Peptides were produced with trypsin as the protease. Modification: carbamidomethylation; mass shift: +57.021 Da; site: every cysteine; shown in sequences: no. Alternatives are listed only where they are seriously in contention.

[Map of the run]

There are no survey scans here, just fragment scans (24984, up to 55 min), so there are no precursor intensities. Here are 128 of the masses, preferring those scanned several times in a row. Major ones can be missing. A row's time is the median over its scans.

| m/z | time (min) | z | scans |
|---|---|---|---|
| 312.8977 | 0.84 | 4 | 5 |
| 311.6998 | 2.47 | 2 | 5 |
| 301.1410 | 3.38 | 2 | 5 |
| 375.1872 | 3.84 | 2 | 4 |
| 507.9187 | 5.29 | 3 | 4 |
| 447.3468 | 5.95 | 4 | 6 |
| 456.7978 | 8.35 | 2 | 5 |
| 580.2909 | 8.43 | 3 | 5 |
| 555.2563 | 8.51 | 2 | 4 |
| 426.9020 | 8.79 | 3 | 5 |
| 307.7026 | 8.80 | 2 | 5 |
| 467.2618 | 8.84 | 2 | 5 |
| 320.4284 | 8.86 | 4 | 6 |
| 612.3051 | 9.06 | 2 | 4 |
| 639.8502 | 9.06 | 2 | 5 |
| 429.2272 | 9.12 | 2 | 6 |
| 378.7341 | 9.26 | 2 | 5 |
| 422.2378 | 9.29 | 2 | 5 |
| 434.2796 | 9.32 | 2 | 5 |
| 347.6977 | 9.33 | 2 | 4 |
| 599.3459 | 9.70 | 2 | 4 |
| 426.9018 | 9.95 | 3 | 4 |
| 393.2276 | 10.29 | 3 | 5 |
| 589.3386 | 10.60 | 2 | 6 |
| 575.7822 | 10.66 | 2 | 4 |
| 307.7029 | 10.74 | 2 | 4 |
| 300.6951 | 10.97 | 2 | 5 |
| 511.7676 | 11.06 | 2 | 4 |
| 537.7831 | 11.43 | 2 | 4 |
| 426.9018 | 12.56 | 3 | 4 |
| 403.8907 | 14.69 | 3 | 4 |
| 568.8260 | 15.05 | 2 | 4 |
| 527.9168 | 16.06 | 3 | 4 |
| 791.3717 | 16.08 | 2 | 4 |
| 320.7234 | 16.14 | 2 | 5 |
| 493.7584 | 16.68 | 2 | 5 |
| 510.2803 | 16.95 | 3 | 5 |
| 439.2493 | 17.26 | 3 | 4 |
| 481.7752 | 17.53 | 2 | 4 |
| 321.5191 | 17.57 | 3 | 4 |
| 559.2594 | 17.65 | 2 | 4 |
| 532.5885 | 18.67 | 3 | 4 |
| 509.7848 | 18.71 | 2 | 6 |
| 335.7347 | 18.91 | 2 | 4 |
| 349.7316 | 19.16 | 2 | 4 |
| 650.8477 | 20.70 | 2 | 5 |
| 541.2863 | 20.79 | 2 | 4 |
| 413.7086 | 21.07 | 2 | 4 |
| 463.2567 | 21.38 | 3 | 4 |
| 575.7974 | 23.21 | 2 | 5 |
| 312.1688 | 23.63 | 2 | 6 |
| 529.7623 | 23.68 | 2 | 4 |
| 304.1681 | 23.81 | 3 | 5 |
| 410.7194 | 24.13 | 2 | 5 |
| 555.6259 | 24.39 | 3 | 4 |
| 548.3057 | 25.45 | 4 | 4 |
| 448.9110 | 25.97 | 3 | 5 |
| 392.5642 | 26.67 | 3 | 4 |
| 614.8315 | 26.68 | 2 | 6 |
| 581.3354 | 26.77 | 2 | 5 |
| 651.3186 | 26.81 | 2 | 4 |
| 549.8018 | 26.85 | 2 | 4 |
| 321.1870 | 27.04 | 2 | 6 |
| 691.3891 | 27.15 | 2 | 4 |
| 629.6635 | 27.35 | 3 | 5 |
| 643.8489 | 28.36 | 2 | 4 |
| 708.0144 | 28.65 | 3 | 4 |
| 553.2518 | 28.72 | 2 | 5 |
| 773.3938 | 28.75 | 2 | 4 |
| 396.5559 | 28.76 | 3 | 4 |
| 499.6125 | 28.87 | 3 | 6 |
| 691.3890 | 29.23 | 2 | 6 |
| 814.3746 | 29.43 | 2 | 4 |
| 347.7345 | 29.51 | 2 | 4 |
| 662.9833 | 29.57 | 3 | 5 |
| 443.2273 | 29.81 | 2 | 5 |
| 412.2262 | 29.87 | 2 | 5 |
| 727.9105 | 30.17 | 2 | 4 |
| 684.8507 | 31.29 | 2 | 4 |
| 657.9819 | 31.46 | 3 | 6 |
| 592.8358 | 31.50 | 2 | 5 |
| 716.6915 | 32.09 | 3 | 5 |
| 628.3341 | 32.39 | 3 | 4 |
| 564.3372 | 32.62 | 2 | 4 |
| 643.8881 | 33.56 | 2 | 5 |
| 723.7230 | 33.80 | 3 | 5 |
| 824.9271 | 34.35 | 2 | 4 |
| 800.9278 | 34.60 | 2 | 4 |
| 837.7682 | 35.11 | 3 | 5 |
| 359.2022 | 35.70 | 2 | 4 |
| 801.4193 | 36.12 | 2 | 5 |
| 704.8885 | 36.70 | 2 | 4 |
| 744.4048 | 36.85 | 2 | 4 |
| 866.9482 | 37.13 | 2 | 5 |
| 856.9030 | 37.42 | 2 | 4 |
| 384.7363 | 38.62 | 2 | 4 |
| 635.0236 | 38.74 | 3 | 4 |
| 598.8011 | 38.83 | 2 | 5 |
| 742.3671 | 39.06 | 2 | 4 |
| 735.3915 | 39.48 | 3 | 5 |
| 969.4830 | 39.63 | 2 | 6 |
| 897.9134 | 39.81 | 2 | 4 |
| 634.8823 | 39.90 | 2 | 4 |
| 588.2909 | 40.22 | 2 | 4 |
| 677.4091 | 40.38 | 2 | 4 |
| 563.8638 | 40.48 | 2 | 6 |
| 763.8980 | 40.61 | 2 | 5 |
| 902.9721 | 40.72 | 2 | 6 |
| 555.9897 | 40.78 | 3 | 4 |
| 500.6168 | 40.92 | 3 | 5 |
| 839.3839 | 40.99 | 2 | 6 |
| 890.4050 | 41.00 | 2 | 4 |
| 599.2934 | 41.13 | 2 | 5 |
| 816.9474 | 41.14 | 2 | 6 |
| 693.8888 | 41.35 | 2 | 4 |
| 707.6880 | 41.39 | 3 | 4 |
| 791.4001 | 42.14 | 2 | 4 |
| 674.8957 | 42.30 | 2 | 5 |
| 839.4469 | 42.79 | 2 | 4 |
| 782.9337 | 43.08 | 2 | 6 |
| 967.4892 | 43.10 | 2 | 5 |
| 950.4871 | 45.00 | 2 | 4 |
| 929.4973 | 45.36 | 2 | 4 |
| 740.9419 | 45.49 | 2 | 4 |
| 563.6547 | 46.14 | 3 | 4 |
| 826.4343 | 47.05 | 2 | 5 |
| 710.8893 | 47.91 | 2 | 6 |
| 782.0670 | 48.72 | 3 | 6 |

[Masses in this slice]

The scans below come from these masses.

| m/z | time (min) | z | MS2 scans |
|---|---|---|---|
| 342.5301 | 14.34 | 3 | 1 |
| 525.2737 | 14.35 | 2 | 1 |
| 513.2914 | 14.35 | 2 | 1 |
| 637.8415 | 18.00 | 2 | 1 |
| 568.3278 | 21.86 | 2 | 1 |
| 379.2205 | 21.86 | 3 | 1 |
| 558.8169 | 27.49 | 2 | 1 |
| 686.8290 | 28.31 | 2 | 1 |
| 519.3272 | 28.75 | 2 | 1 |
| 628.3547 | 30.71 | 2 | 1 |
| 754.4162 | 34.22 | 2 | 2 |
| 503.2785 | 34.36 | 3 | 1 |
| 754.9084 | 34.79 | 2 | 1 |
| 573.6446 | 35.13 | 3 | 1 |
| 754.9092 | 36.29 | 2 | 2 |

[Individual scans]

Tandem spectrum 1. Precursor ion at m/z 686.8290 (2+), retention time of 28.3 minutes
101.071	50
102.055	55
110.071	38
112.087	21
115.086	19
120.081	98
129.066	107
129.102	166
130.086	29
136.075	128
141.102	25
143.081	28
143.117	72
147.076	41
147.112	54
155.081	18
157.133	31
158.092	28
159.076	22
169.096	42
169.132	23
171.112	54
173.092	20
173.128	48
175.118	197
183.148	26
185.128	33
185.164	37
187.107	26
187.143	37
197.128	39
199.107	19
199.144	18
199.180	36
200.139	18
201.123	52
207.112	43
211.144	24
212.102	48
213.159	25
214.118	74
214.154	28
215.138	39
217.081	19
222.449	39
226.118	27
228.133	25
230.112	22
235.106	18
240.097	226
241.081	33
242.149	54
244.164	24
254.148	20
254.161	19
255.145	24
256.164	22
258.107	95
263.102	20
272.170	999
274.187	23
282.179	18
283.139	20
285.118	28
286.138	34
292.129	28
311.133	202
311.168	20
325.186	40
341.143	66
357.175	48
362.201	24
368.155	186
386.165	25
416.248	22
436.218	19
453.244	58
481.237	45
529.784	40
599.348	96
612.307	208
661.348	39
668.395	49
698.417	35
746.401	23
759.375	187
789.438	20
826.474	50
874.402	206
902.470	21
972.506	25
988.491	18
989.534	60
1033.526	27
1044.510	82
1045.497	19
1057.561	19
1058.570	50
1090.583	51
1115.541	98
Assignments: 272.170 (y2+); 240.097 (b2-H2O+); 612.307 (y5+); 874.402 (y7+); 311.133 (b3-H2O+); 175.118 (y1+); 759.375 (y6+); 368.155 (b4-H2O+); 129.066 (internal AG); 1115.541 (y10+); 120.081 (F immonium); 258.107 (b2+); 1044.510 (y9+); 143.117 (internal GI-CO); 341.143 (internal PQD); 102.055 (a1+); 242.149 (internal AGI); 171.112 (internal GI); 101.071 (Q immonium); 357.175 (internal AGID); 481.237 (b5-H2O+); 286.138 (internal GID); 241.081 (b2-NH3+); 158.092 (y1-NH3+); 226.118 (internal PQ); 386.165 (b4+); 255.145 (y2-NH3+); 230.112 (a2+); 112.087 (R-NH3 immonium); 263.102 (internal DF); 254.161 (y2-H2O+); 235.106 (internal DF-CO)
Peptide call: EQAGIDFPQDPR
Confidence: very strong
Runners-up: none close

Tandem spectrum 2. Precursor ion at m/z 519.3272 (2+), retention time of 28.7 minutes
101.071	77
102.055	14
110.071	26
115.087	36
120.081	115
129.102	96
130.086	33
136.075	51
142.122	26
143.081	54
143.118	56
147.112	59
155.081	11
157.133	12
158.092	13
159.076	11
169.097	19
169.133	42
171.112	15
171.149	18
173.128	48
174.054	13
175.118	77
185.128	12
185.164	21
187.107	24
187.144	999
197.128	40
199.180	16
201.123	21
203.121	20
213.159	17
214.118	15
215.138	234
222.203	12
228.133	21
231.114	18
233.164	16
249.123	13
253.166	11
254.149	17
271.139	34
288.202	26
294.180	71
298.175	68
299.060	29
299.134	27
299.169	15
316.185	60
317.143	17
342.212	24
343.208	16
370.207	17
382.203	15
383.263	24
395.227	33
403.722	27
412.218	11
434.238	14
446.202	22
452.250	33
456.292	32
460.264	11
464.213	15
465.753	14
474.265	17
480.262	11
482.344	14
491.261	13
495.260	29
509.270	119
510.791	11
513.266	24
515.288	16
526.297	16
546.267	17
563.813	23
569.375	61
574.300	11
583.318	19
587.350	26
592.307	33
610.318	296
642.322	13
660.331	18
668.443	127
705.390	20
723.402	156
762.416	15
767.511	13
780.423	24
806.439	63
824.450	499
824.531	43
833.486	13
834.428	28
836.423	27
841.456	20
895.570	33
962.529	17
Assignments: 668.443 (y6+); 569.375 (y5+); 143.081 (b2+); 824.531 (y8+); 115.087 (a2+); 271.139 (b4+); 895.570 (y9+); 456.292 (y4+); 342.212 (a5+); 187.107 (y2+); 169.097 (y2-H2O+); 370.207 (b5+); 343.208 (y3+); 214.118 (b3+); 767.511 (y7+)
Peptide call: AAAGVVLLRPA
Confidence: strong
Runners-up: none close

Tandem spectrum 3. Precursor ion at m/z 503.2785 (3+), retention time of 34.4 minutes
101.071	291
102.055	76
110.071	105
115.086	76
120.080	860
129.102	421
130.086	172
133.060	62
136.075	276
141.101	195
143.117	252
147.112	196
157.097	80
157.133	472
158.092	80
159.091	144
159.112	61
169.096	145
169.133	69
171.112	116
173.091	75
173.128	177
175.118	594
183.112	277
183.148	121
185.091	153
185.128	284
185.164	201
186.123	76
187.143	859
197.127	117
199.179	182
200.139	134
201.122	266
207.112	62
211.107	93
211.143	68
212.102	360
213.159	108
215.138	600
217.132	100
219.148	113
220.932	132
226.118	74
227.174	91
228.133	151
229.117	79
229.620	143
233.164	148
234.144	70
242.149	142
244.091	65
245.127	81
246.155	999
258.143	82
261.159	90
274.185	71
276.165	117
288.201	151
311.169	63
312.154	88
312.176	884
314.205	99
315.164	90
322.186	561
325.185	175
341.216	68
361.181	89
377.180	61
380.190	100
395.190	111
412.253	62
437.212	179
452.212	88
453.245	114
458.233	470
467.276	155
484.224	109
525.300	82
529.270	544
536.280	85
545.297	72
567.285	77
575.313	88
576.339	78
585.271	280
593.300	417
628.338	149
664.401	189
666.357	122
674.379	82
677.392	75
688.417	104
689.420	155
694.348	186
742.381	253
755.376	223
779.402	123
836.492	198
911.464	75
Assignments: 246.155 (y2+); 187.143 (a2+); 215.138 (b2+); 175.118 (y1+); 529.270 (y5+); 458.233 (y4+); 101.071 (Q immonium); 742.381 (y7+); 325.185 (internal PNL); 628.338 (y6+); 229.620 (y4++); 666.357 (internal PNLQNV); 197.127 (b2-H2O+); 453.245 (internal PNLQ); 314.205 (b3+); 361.181 (y3+); 525.300 (b5+); 158.092 (y1-NH3+); 567.285 (internal PNLQN); 311.169 (internal VPN)
Peptide call: TIVPNLQNVAPDAR
Confidence: very strong
Runners-up: none close

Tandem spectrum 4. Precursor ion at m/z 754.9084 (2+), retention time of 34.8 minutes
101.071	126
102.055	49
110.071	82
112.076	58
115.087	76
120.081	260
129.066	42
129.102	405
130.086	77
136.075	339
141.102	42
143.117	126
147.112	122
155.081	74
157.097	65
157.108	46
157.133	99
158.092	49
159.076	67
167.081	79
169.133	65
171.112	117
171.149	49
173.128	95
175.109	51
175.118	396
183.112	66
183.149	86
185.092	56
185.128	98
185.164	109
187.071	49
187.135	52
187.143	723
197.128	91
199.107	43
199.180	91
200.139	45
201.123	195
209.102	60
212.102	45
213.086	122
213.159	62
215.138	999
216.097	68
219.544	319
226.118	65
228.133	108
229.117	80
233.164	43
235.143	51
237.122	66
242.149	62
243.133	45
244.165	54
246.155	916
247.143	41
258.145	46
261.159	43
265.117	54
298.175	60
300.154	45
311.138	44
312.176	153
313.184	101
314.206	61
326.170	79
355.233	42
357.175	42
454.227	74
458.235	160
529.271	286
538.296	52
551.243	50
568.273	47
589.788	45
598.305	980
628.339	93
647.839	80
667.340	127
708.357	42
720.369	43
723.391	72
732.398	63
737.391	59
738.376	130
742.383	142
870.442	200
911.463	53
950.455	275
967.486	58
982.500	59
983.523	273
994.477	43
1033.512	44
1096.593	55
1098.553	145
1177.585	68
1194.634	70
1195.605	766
Relative to scan 3, the neutral mass is about 0.99 Da heavier. Recurring here: that scan's b2+, b3+, y1+, y2+, y4+, y5+, y6+ and y7+.
Assignments: 215.138 (b2+); 598.305 (y11++); 246.155 (y2+); 1195.605 (y11+); 187.143 (a2+); 175.118 (y1+); 529.271 (y5+); 983.523 (y9+); 870.442 (y8+); 201.123 (internal N(deam)L-CO); 458.235 (y4+); 1098.553 (y10+); 742.383 (y7+); 667.340 (internal PN(deam)LQNV); 143.117 (internal VA-CO); 101.071 (Q immonium); 213.086 (internal PN(deam)); 171.112 (internal VA); 185.164 (internal IV-CO); 628.339 (y6+); 197.128 (b2-H2O+); 647.839 (y12++); 229.117 (internal N(deam)L); 326.170 (internal PN(deam)L); 454.227 (internal PN(deam)LQ); 1177.585 (y11-H2O+); 159.076 (internal DA-CO); 213.159 (internal IV); 242.149 (internal LQ); 314.206 (b3+); 185.092 (internal PN(deam)-CO); 158.092 (y1-NH3+); 187.071 (internal DA); 568.273 (internal PN(deam)LQN); 157.108 (y1-H2O+); 589.788 (y11-NH3++); 357.175 (internal N(deam)LQ)
Peptide call: TIVPN(deam)LQNVAPDAR
Confidence: very strong
Runners-up: none close

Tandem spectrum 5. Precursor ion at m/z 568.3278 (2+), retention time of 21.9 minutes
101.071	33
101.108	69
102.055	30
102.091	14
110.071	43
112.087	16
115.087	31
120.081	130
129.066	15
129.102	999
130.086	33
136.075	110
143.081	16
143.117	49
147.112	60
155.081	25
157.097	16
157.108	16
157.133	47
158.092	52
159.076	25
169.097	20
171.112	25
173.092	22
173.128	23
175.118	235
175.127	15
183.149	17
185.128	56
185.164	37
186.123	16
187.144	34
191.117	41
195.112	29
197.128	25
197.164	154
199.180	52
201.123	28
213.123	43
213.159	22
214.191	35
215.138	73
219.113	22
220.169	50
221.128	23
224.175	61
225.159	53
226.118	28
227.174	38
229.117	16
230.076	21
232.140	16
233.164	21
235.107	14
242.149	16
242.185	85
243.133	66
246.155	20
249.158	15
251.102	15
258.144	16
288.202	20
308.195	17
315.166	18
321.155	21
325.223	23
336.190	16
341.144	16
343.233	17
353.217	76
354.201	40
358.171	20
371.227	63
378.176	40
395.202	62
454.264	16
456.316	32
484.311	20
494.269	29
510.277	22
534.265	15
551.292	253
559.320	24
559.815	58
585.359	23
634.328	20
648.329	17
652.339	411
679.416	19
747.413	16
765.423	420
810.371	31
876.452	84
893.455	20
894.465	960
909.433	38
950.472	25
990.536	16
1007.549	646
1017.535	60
Assignments: 129.102 (internal GV-CO); 894.465 (y8+); 1007.549 (y9+); 765.423 (y7+); 652.339 (y6+); 551.292 (y5+); 175.118 (y1+); 136.075 (Y immonium); 242.185 (b2+); 876.452 (y8-H2O+); 353.217 (b3-H2O+); 215.138 (internal LT); 101.108 (a1+); 243.133 (internal LE); 371.227 (b3+); 395.202 (y3+); 224.175 (b2-H2O+); 559.815 (prec-NH3++); 225.159 (b2-NH3+); 158.092 (y1-NH3+); 378.176 (y3-NH3+); 354.201 (b3-NH3+); 214.191 (a2+); 187.144 (internal LT-CO); 456.316 (a4+); 102.055 (E immonium); 494.269 (y4+); 197.128 (internal LT-H2O); 159.076 (internal TG); 559.320 (prec-H2O++); 585.359 (b5+); 321.155 (y2-NH3+); 484.311 (b4+); 634.328 (y6-H2O+); 315.166 (internal TGVG); 343.233 (a3+); 157.097 (internal GV); 112.087 (R-NH3 immonium); 747.413 (y7-H2O+); 157.108 (y1-H2O+); 258.144 (internal TGV); 534.265 (y5-NH3+)
Peptide call: KLELTGVGYR
Confidence: very strong
Runners-up: none close

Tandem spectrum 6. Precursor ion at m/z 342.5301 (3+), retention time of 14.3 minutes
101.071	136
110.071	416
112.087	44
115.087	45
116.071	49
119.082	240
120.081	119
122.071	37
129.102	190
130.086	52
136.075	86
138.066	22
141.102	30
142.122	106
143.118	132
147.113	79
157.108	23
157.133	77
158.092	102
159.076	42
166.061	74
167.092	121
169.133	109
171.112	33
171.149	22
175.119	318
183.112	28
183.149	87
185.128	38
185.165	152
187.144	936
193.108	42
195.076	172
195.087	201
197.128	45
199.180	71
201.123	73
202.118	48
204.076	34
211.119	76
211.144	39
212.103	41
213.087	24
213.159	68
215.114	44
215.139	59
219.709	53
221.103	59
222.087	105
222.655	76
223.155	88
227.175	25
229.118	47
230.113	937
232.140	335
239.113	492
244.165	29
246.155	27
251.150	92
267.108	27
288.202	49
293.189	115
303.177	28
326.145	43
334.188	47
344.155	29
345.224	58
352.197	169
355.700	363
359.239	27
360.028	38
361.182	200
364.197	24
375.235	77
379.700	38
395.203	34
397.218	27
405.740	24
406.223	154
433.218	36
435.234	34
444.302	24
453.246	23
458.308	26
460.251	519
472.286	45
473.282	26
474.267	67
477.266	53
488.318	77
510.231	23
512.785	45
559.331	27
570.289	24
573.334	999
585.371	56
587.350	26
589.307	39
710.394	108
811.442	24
Assignments: 573.334 (y5+); 187.144 (a2+); 460.251 (y4+); 239.113 (internal TH); 110.071 (H immonium); 355.700 (y6++); 232.140 (y2+); 175.119 (y1+); 361.182 (y3+); 352.197 (internal ITH); 406.223 (y7++); 185.165 (internal LV-CO); 710.394 (y6+); 158.092 (y1-NH3+); 251.150 (internal HL); 223.155 (internal HL-CO); 211.119 (internal TH-CO); 201.123 (internal VE-CO); 213.159 (internal LV); 215.139 (b2+); 221.103 (internal TH-H2O); 334.188 (internal ITH-H2O); 229.118 (internal VE); 197.128 (b2-H2O+); 215.114 (y2-NH3+); 112.087 (R-NH3 immonium); 435.234 (b4-H2O+); 344.155 (y3-NH3+); 397.218 (y7-H2O++); 811.442 (y7+); 157.108 (y1-H2O+); 453.246 (b4+)
Peptide call: TITHLVEGR
Confidence: very strong
Runners-up: none close

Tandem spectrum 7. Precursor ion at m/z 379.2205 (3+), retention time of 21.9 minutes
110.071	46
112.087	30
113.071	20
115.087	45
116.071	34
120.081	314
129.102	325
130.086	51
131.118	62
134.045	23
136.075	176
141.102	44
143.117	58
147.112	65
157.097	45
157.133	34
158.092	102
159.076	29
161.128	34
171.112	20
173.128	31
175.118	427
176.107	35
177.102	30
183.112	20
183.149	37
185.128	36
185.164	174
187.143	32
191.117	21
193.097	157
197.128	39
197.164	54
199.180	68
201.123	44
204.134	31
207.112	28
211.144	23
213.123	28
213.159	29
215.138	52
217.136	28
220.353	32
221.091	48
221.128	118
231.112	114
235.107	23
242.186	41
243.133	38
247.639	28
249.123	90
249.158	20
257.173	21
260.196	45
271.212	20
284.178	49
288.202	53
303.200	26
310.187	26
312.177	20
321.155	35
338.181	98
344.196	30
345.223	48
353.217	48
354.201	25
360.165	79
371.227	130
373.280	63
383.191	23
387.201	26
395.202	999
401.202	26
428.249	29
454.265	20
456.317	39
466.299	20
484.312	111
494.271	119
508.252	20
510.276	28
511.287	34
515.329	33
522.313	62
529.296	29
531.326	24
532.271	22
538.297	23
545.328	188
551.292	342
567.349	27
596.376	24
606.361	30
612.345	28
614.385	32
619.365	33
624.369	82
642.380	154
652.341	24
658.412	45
Same neutral mass as scan 5, at another charge and at about the same time. Recurring here: that scan's b2+, b3+, b4+, y1+, y3+, y4+, y5+ and y6+.
Assignments: 395.202 (y3+); 175.118 (y1+); 551.292 (y5+); 129.102 (internal GV-CO); 136.075 (Y immonium); 193.097 (internal GY-CO); 642.380 (b6+); 371.227 (b3+); 494.271 (y4+); 484.312 (b4+); 158.092 (y1-NH3+); 338.181 (y2+); 624.369 (b6-H2O+); 215.138 (internal LT); 284.178 (b5-H2O++); 221.091 (internal GY); 353.217 (b3-H2O+); 157.097 (internal GV); 242.186 (b2+); 197.128 (internal LT-H2O); 456.317 (a4+); 243.133 (internal LE); 321.155 (y2-NH3+); 614.385 (a6+); 187.143 (internal LT-CO); 112.087 (R-NH3 immonium); 159.076 (internal TG); 247.639 (y4++); 567.349 (b5-H2O+); 401.202 (internal ELTG); 354.201 (b3-NH3+); 652.341 (y6+); 466.299 (b4-H2O+)
Peptide call: KLELTGVGYR
Confidence: very strong
Runners-up: none close

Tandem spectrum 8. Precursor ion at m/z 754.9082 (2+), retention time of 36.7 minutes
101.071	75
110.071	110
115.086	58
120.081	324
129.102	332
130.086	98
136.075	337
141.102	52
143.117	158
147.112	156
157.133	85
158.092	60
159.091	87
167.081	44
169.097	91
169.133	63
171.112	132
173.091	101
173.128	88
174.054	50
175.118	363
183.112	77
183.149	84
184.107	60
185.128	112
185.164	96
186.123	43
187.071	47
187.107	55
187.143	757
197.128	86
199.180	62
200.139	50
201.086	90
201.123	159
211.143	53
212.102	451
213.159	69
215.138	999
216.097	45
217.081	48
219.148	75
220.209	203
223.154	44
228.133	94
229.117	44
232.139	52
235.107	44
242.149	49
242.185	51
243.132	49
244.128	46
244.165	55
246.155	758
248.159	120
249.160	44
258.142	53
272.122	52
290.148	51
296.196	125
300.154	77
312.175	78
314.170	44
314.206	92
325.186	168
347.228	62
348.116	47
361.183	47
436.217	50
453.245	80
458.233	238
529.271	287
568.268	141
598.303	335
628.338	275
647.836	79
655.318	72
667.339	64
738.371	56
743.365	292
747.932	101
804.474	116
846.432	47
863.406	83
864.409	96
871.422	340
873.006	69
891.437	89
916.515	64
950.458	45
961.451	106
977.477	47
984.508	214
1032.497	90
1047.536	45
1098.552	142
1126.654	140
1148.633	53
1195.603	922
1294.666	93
The same precursor as scan 4, but 2 min later. A modification may sit on another residue here, which would move the fragments between the two sites. Shared peaks include scan 4's y2+, y4+, y5+, y6+, y10+, y11+, y11++ and y12++.
Assignments: 215.138 (b2+); 1195.603 (y11+); 246.155 (y2+); 187.143 (a2+); 212.102 (internal PN); 175.118 (y1+); 871.422 (y8+); 598.303 (y11++); 743.365 (y7+); 529.271 (y5+); 628.338 (y6+); 458.233 (y4+); 984.508 (y9+); 325.186 (internal PNL); 143.117 (internal VA-CO); 1098.552 (y10+); 568.268 (internal PNLQN(deam)); 171.112 (internal VA); 296.196 (b3-H2O+); 185.164 (internal IV-CO); 228.133 (internal NL); 1294.666 (y12+); 314.206 (b3+); 169.097 (internal AP); 197.128 (b2-H2O+); 453.245 (internal PNLQ); 647.836 (y12++); 101.071 (Q immonium); 213.159 (internal IV); 667.339 (internal PNLQN(deam)V); 184.107 (internal PN-CO); 158.092 (y1-NH3+); 1148.633 (b11+); 141.102 (internal AP-CO); 200.139 (internal NL-CO); 436.217 (y8++); 242.149 (internal LQ); 187.071 (internal DA); 361.183 (y3+)
Peptide call: TIVPNLQN(deam)VAPDAR
Confidence: very strong
Runners-up: none close

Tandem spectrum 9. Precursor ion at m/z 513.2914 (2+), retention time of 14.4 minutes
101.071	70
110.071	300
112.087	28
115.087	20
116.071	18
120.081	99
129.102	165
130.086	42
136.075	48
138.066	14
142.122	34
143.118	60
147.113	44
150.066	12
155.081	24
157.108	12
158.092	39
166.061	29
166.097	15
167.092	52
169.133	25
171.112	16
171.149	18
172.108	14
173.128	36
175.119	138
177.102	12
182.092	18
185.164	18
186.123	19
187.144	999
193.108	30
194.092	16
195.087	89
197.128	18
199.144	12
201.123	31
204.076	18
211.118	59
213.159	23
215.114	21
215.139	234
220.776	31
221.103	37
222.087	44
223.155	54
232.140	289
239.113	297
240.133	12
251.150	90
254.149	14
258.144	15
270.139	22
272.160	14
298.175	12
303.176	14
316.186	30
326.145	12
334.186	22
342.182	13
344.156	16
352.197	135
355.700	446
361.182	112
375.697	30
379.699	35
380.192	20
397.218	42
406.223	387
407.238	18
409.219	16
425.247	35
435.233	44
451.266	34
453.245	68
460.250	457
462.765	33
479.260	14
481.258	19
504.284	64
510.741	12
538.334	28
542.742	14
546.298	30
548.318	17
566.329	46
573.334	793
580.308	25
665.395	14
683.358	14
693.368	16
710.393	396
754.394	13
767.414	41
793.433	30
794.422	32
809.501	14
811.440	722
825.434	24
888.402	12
Same neutral mass as scan 6, at another charge and at about the same time. Recurring here: scan 6's y2+, y3+, y4+, y5+, y6+, y6++, y7+ and y7++.
Assignments: 187.144 (a2+); 573.334 (y5+); 811.440 (y7+); 460.250 (y4+); 355.700 (y6++); 710.393 (y6+); 406.223 (y7++); 110.071 (H immonium); 239.113 (internal TH); 232.140 (y2+); 215.139 (b2+); 175.119 (y1+); 352.197 (internal ITH); 361.182 (y3+); 251.150 (internal HL); 453.245 (b4+); 504.284 (prec-H2O++); 211.118 (internal TH-CO); 223.155 (internal HL-CO); 566.329 (b5+); 435.233 (b4-H2O+); 397.218 (y7-H2O++); 158.092 (y1-NH3+); 221.103 (internal TH-H2O); 425.247 (a4+); 451.266 (internal THLV); 462.765 (y8++); 793.433 (y7-H2O+); 316.186 (b3+); 538.334 (a5+); 112.087 (R-NH3 immonium); 213.159 (internal LV); 334.186 (internal ITH-H2O); 215.114 (y2-NH3+); 185.164 (internal LV-CO); 197.128 (b2-H2O+); 548.318 (b5-H2O+); 693.368 (y6-NH3+); 344.156 (y3-NH3+); 665.395 (b6+); 479.260 (internal HLVE); 157.108 (y1-H2O+); 298.175 (b3-H2O+)
Peptide call: TITHLVEGR
Confidence: very strong
Runners-up: none close

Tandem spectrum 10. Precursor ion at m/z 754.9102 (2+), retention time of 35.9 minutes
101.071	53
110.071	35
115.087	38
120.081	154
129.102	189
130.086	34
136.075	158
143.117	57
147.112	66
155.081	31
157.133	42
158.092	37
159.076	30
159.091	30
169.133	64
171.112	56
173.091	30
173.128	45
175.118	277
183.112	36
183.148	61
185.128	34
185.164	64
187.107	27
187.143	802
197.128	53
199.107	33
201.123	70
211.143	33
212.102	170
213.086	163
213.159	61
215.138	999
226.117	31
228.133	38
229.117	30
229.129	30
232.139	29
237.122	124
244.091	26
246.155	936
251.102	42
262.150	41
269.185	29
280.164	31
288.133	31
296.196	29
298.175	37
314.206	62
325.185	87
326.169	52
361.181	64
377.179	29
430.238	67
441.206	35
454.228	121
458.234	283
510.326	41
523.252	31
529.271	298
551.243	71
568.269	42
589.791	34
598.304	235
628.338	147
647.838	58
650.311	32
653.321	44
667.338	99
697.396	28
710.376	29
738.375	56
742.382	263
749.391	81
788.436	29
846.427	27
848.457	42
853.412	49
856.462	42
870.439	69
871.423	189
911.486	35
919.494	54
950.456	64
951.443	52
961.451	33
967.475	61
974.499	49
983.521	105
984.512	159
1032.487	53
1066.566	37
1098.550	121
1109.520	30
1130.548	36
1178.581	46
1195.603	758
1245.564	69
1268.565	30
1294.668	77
The same precursor as scan 4. A modification may sit on another residue here, which would move the fragments between the two sites. Recurring here: scan 4's y4+, y5+, y6+, y7+, y10+, y11+, y11++ and y12++.
Assignments: 215.138 (b2+); 246.155 (y2+); 187.143 (a2+); 1195.603 (y11+); 529.271 (y5+); 458.234 (y4+); 175.118 (y1+); 742.382 (y7+); 598.304 (y11++); 871.423 (y8+); 212.102 (internal PN); 213.086 (internal PD); 984.512 (y9+); 628.338 (y6+); 454.228 (internal PNLQ(deam)); 1098.550 (y10+); 667.338 (internal PNLQ(deam)NV); 325.185 (internal PNL); 1294.668 (y12+); 361.181 (y3+); 185.164 (internal IV-CO); 314.206 (b3+); 967.475 (y9-NH3+); 213.159 (internal IV); 647.838 (y12++); 143.117 (internal VA-CO); 171.112 (internal VA); 197.128 (b2-H2O+); 853.412 (y8-H2O+); 1178.581 (y11-NH3+); 568.269 (internal PNLQ(deam)N); 228.133 (internal NL); 158.092 (y1-NH3+); 441.206 (y4-NH3+); 589.791 (y11-NH3++); 229.129 (y2-NH3+); 296.196 (b3-H2O+); 244.091 (internal Q(deam)N)
Peptide call: TIVPNLQ(deam)NVAPDAR
Confidence: strong
Runners-up: TIVPN(deam)LQNVAPDAR [very weak]

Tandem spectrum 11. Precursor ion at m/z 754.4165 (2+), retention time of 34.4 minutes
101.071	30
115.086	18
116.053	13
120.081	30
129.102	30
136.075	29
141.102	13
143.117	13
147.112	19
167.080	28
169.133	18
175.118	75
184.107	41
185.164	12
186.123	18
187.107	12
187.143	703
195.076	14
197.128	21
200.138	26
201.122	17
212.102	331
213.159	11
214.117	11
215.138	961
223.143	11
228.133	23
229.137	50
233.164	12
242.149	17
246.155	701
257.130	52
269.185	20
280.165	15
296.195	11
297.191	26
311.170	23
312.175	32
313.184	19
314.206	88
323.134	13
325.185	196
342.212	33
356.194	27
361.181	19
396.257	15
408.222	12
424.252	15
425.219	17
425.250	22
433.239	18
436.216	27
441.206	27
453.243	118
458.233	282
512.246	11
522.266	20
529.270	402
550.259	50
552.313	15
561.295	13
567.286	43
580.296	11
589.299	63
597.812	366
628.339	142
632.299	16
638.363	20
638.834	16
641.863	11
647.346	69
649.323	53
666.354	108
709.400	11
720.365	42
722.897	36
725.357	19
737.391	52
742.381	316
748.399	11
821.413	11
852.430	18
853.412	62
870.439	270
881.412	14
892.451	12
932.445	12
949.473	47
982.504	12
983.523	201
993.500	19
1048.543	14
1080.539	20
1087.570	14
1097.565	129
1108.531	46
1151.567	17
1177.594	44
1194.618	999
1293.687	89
The same neutral mass as scan 3, in a different charge state and at about the same time. Recurring here: that scan's b3+, y1+, y2+, y3+, y4+, y5+, y6+ and y7+.
Assignments: 1194.618 (y11+); 215.138 (b2+); 187.143 (a2+); 246.155 (y2+); 529.270 (y5+); 597.812 (y11++); 212.102 (internal PN); 742.381 (y7+); 458.233 (y4+); 870.439 (y8+); 983.523 (y9+); 325.185 (internal PNL); 628.339 (y6+); 1097.565 (y10+); 453.243 (internal PNLQ); 666.354 (internal PNLQNV); 1293.687 (y12+); 314.206 (b3+); 175.118 (y1+); 647.346 (y12++); 589.299 (y11-NH3++); 853.412 (y8-NH3+); 1177.594 (y11-NH3+); 567.286 (internal PNLQN); 184.107 (internal PN-CO); 101.071 (Q immonium); 356.194 (internal NLQ); 441.206 (y4-NH3+); 200.138 (internal NL-CO); 228.133 (internal NL); 311.170 (internal VPN); 197.128 (b2-H2O+); 1080.539 (y10-NH3+); 361.181 (y3+); 725.357 (y7-NH3+); 852.430 (y8-H2O+); 186.123 (internal NV-CO); 242.149 (internal LQ); 638.834 (y12-NH3++); 424.252 (internal IVPN); 185.164 (internal IV-CO); 213.159 (internal IV); 296.195 (b3-H2O+); 512.246 (y5-NH3+); 214.117 (internal NV)
Peptide call: TIVPNLQNVAPDAR
Confidence: very strong
Runners-up: none close

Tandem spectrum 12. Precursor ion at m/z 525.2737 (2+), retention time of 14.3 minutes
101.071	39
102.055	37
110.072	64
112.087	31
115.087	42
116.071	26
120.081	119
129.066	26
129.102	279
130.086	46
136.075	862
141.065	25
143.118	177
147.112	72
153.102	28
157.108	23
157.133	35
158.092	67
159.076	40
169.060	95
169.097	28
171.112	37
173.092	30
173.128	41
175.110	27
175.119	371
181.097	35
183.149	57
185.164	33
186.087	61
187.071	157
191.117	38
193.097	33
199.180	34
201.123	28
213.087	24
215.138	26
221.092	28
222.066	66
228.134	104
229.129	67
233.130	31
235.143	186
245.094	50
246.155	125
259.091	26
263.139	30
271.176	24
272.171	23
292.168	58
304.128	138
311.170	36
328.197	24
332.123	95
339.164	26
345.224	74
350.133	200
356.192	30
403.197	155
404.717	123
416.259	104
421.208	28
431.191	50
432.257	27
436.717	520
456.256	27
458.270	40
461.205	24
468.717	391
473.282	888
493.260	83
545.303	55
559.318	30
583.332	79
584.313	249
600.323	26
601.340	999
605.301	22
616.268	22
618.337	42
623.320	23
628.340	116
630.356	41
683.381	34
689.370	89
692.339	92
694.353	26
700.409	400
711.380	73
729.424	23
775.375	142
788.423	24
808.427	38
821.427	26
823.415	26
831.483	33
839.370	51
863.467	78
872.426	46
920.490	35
Assignments: 601.340 (y6+); 473.282 (y5+); 136.075 (Y immonium); 700.409 (y7+); 175.119 (y1+); 584.313 (y6-NH3+); 350.133 (b3+); 235.143 (internal YV-CO); 143.118 (internal AV-CO); 187.071 (b2+); 246.155 (y2+); 416.259 (y4+); 228.134 (internal VQ); 332.123 (b3-H2O+); 169.060 (b2-H2O+); 863.467 (y8+); 345.224 (y3+); 229.129 (y2-NH3+); 158.092 (y1-NH3+); 186.087 (internal QG); 431.191 (b4-H2O+); 159.076 (a2+); 101.071 (Q immonium); 102.055 (a1+); 171.112 (internal AV); 920.490 (y9+); 683.381 (y7-NH3+); 193.097 (internal GY-CO); 112.087 (R-NH3 immonium); 263.139 (internal YV); 356.192 (internal VQGA); 221.092 (internal GY); 456.256 (y5-NH3+); 129.066 (internal GA); 328.197 (y3-NH3+); 157.108 (y1-H2O+); 616.268 (b6-H2O+)
Peptide call: EGYVQGAVAR
Confidence: very strong
Runners-up: none close

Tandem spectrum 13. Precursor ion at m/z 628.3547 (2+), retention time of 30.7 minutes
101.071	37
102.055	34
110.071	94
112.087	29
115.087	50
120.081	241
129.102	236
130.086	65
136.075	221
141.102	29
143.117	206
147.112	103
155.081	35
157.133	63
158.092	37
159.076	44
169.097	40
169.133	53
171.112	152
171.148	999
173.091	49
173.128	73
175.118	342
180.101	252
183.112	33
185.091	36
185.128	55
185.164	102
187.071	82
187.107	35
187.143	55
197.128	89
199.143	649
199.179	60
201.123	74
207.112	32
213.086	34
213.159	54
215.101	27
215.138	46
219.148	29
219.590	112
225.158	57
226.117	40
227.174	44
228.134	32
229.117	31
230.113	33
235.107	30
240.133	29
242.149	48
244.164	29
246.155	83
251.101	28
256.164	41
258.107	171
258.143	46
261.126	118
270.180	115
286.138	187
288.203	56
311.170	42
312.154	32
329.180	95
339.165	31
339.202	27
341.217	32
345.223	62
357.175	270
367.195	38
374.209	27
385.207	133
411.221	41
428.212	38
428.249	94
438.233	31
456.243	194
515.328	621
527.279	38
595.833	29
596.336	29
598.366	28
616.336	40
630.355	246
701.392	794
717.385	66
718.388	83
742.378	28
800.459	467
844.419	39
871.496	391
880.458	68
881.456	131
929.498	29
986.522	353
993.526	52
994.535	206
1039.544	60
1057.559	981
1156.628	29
Assignments: 171.148 (a2+); 1057.559 (y11+); 199.143 (b2+); 800.459 (y8+); 871.496 (y9+); 986.522 (y10+); 175.118 (y1+); 357.175 (internal VADA); 143.117 (internal VA-CO); 456.243 (b5+); 286.138 (internal VAD); 258.107 (internal ADA); 171.112 (internal VA); 385.207 (b4+); 270.180 (b3+); 428.249 (a5+); 246.155 (y2+); 187.071 (internal AD); 157.133 (internal LA-CO); 1039.544 (y11-H2O+); 199.179 (internal LL-CO); 185.128 (internal LA); 159.076 (internal AD-CO); 227.174 (internal LL); 527.279 (b6+); 367.195 (b4-H2O+); 158.092 (y1-NH3+); 102.055 (E immonium); 438.233 (b5-H2O+); 112.087 (R-NH3 immonium); 1156.628 (y12+)
Peptide call: VVADAAAEGLLAR
Confidence: very strong
Runners-up: none close

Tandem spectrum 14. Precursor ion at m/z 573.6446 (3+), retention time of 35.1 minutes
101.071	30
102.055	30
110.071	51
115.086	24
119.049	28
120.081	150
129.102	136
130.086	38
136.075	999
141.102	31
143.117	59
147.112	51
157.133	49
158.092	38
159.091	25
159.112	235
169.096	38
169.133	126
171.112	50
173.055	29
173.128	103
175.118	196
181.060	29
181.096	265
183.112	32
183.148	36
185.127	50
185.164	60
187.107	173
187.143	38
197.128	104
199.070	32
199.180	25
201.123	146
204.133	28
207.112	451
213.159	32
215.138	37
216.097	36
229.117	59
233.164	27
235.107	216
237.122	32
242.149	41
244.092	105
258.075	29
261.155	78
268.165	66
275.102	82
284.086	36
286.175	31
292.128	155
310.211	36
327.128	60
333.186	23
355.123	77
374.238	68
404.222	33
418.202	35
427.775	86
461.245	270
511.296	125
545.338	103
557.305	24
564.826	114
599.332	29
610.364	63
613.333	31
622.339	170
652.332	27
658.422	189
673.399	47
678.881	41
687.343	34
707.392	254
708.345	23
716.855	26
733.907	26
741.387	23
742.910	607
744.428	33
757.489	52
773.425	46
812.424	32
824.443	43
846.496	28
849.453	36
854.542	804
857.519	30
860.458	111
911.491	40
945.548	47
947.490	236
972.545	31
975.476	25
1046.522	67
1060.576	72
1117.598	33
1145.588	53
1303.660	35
Assignments: no ion series assigned
Peptide call: unidentified

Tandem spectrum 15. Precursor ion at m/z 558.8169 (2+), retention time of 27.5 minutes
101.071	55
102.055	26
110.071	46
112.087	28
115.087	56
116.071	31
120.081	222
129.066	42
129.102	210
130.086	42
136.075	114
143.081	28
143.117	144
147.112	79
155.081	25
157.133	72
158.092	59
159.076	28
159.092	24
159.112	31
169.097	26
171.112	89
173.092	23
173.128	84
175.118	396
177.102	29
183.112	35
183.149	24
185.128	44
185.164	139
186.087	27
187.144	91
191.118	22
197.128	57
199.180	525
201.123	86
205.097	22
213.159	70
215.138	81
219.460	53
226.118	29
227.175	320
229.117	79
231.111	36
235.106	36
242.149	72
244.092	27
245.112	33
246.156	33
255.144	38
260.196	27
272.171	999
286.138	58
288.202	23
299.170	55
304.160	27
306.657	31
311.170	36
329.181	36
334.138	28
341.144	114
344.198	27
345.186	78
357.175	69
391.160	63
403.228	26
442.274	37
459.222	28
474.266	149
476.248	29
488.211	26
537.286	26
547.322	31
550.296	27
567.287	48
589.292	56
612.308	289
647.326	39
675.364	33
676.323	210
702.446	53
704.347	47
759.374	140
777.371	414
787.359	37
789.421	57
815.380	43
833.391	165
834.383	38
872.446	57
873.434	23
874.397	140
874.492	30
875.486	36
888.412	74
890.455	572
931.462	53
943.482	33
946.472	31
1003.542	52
Assignments: 890.455 (y8+); 199.180 (a2+); 777.371 (y7+); 175.118 (y1+); 227.175 (b2+); 676.323 (y6+); 474.266 (y4+); 158.092 (y1-NH3+); 286.138 (internal DAV); 872.446 (y8-H2O+); 589.292 (y5+); 1003.542 (y9+); 112.087 (R-NH3 immonium); 304.160 (y2+); 403.228 (y3+); 102.055 (E immonium); 873.434 (y8-NH3+)
Peptide call: LLLTSDAVER
Confidence: very strong
Runners-up: none close

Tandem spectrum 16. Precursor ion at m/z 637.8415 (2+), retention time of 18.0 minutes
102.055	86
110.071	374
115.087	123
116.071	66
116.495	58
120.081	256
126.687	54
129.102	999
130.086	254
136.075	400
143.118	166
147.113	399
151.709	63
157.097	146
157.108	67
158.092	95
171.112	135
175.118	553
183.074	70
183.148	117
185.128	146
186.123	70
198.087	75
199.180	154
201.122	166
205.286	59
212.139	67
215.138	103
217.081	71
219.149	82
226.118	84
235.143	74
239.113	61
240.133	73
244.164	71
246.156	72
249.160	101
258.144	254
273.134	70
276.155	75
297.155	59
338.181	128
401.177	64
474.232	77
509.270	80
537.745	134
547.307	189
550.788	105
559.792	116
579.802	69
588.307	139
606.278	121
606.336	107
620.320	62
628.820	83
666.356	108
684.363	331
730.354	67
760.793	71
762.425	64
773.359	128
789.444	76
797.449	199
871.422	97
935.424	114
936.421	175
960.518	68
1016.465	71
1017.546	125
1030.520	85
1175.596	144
Assignments: 129.102 (a2+); 136.075 (Y immonium); 147.113 (y1+); 110.071 (H immonium); 684.363 (y6+); 258.144 (b3+); 130.086 (y1-NH3+); 797.449 (y7+); 547.307 (y5+); 143.118 (internal GI-CO); 157.097 (b2+); 1175.596 (y11+); 588.307 (y11++); 171.112 (internal GI); 559.792 (y10++); 666.356 (y6-H2O+); 550.788 (y10-H2O++); 102.055 (E immonium); 509.270 (y9++); 276.155 (y2+); 240.133 (b3-H2O+); 960.518 (y8+); 239.113 (internal HT); 297.155 (b4-H2O+)
Peptide call: VGTGYLHTGIEK
Confidence: very strong
Runners-up: none close

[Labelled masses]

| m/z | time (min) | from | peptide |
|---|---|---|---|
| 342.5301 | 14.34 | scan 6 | TITHLVEGR |
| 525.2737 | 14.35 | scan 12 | EGYVQGAVAR |
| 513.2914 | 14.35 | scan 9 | TITHLVEGR |
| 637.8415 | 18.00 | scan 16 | VGTGYLHTGIEK |
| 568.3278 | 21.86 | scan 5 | KLELTGVGYR |
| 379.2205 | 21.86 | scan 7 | KLELTGVGYR |
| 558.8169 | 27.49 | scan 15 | LLLTSDAVER |
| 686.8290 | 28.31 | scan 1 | EQAGIDFPQDPR |
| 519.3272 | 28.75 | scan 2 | AAAGVVLLRPA |
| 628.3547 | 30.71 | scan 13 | VVADAAAEGLLAR |
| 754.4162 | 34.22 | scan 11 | TIVPNLQNVAPDAR |
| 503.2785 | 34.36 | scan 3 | TIVPNLQNVAPDAR |
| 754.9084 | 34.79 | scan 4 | TIVPN(deam)LQNVAPDAR |
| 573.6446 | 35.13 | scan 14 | unknown |
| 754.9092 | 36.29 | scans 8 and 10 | TIVPNLQN(deam)VAPDAR |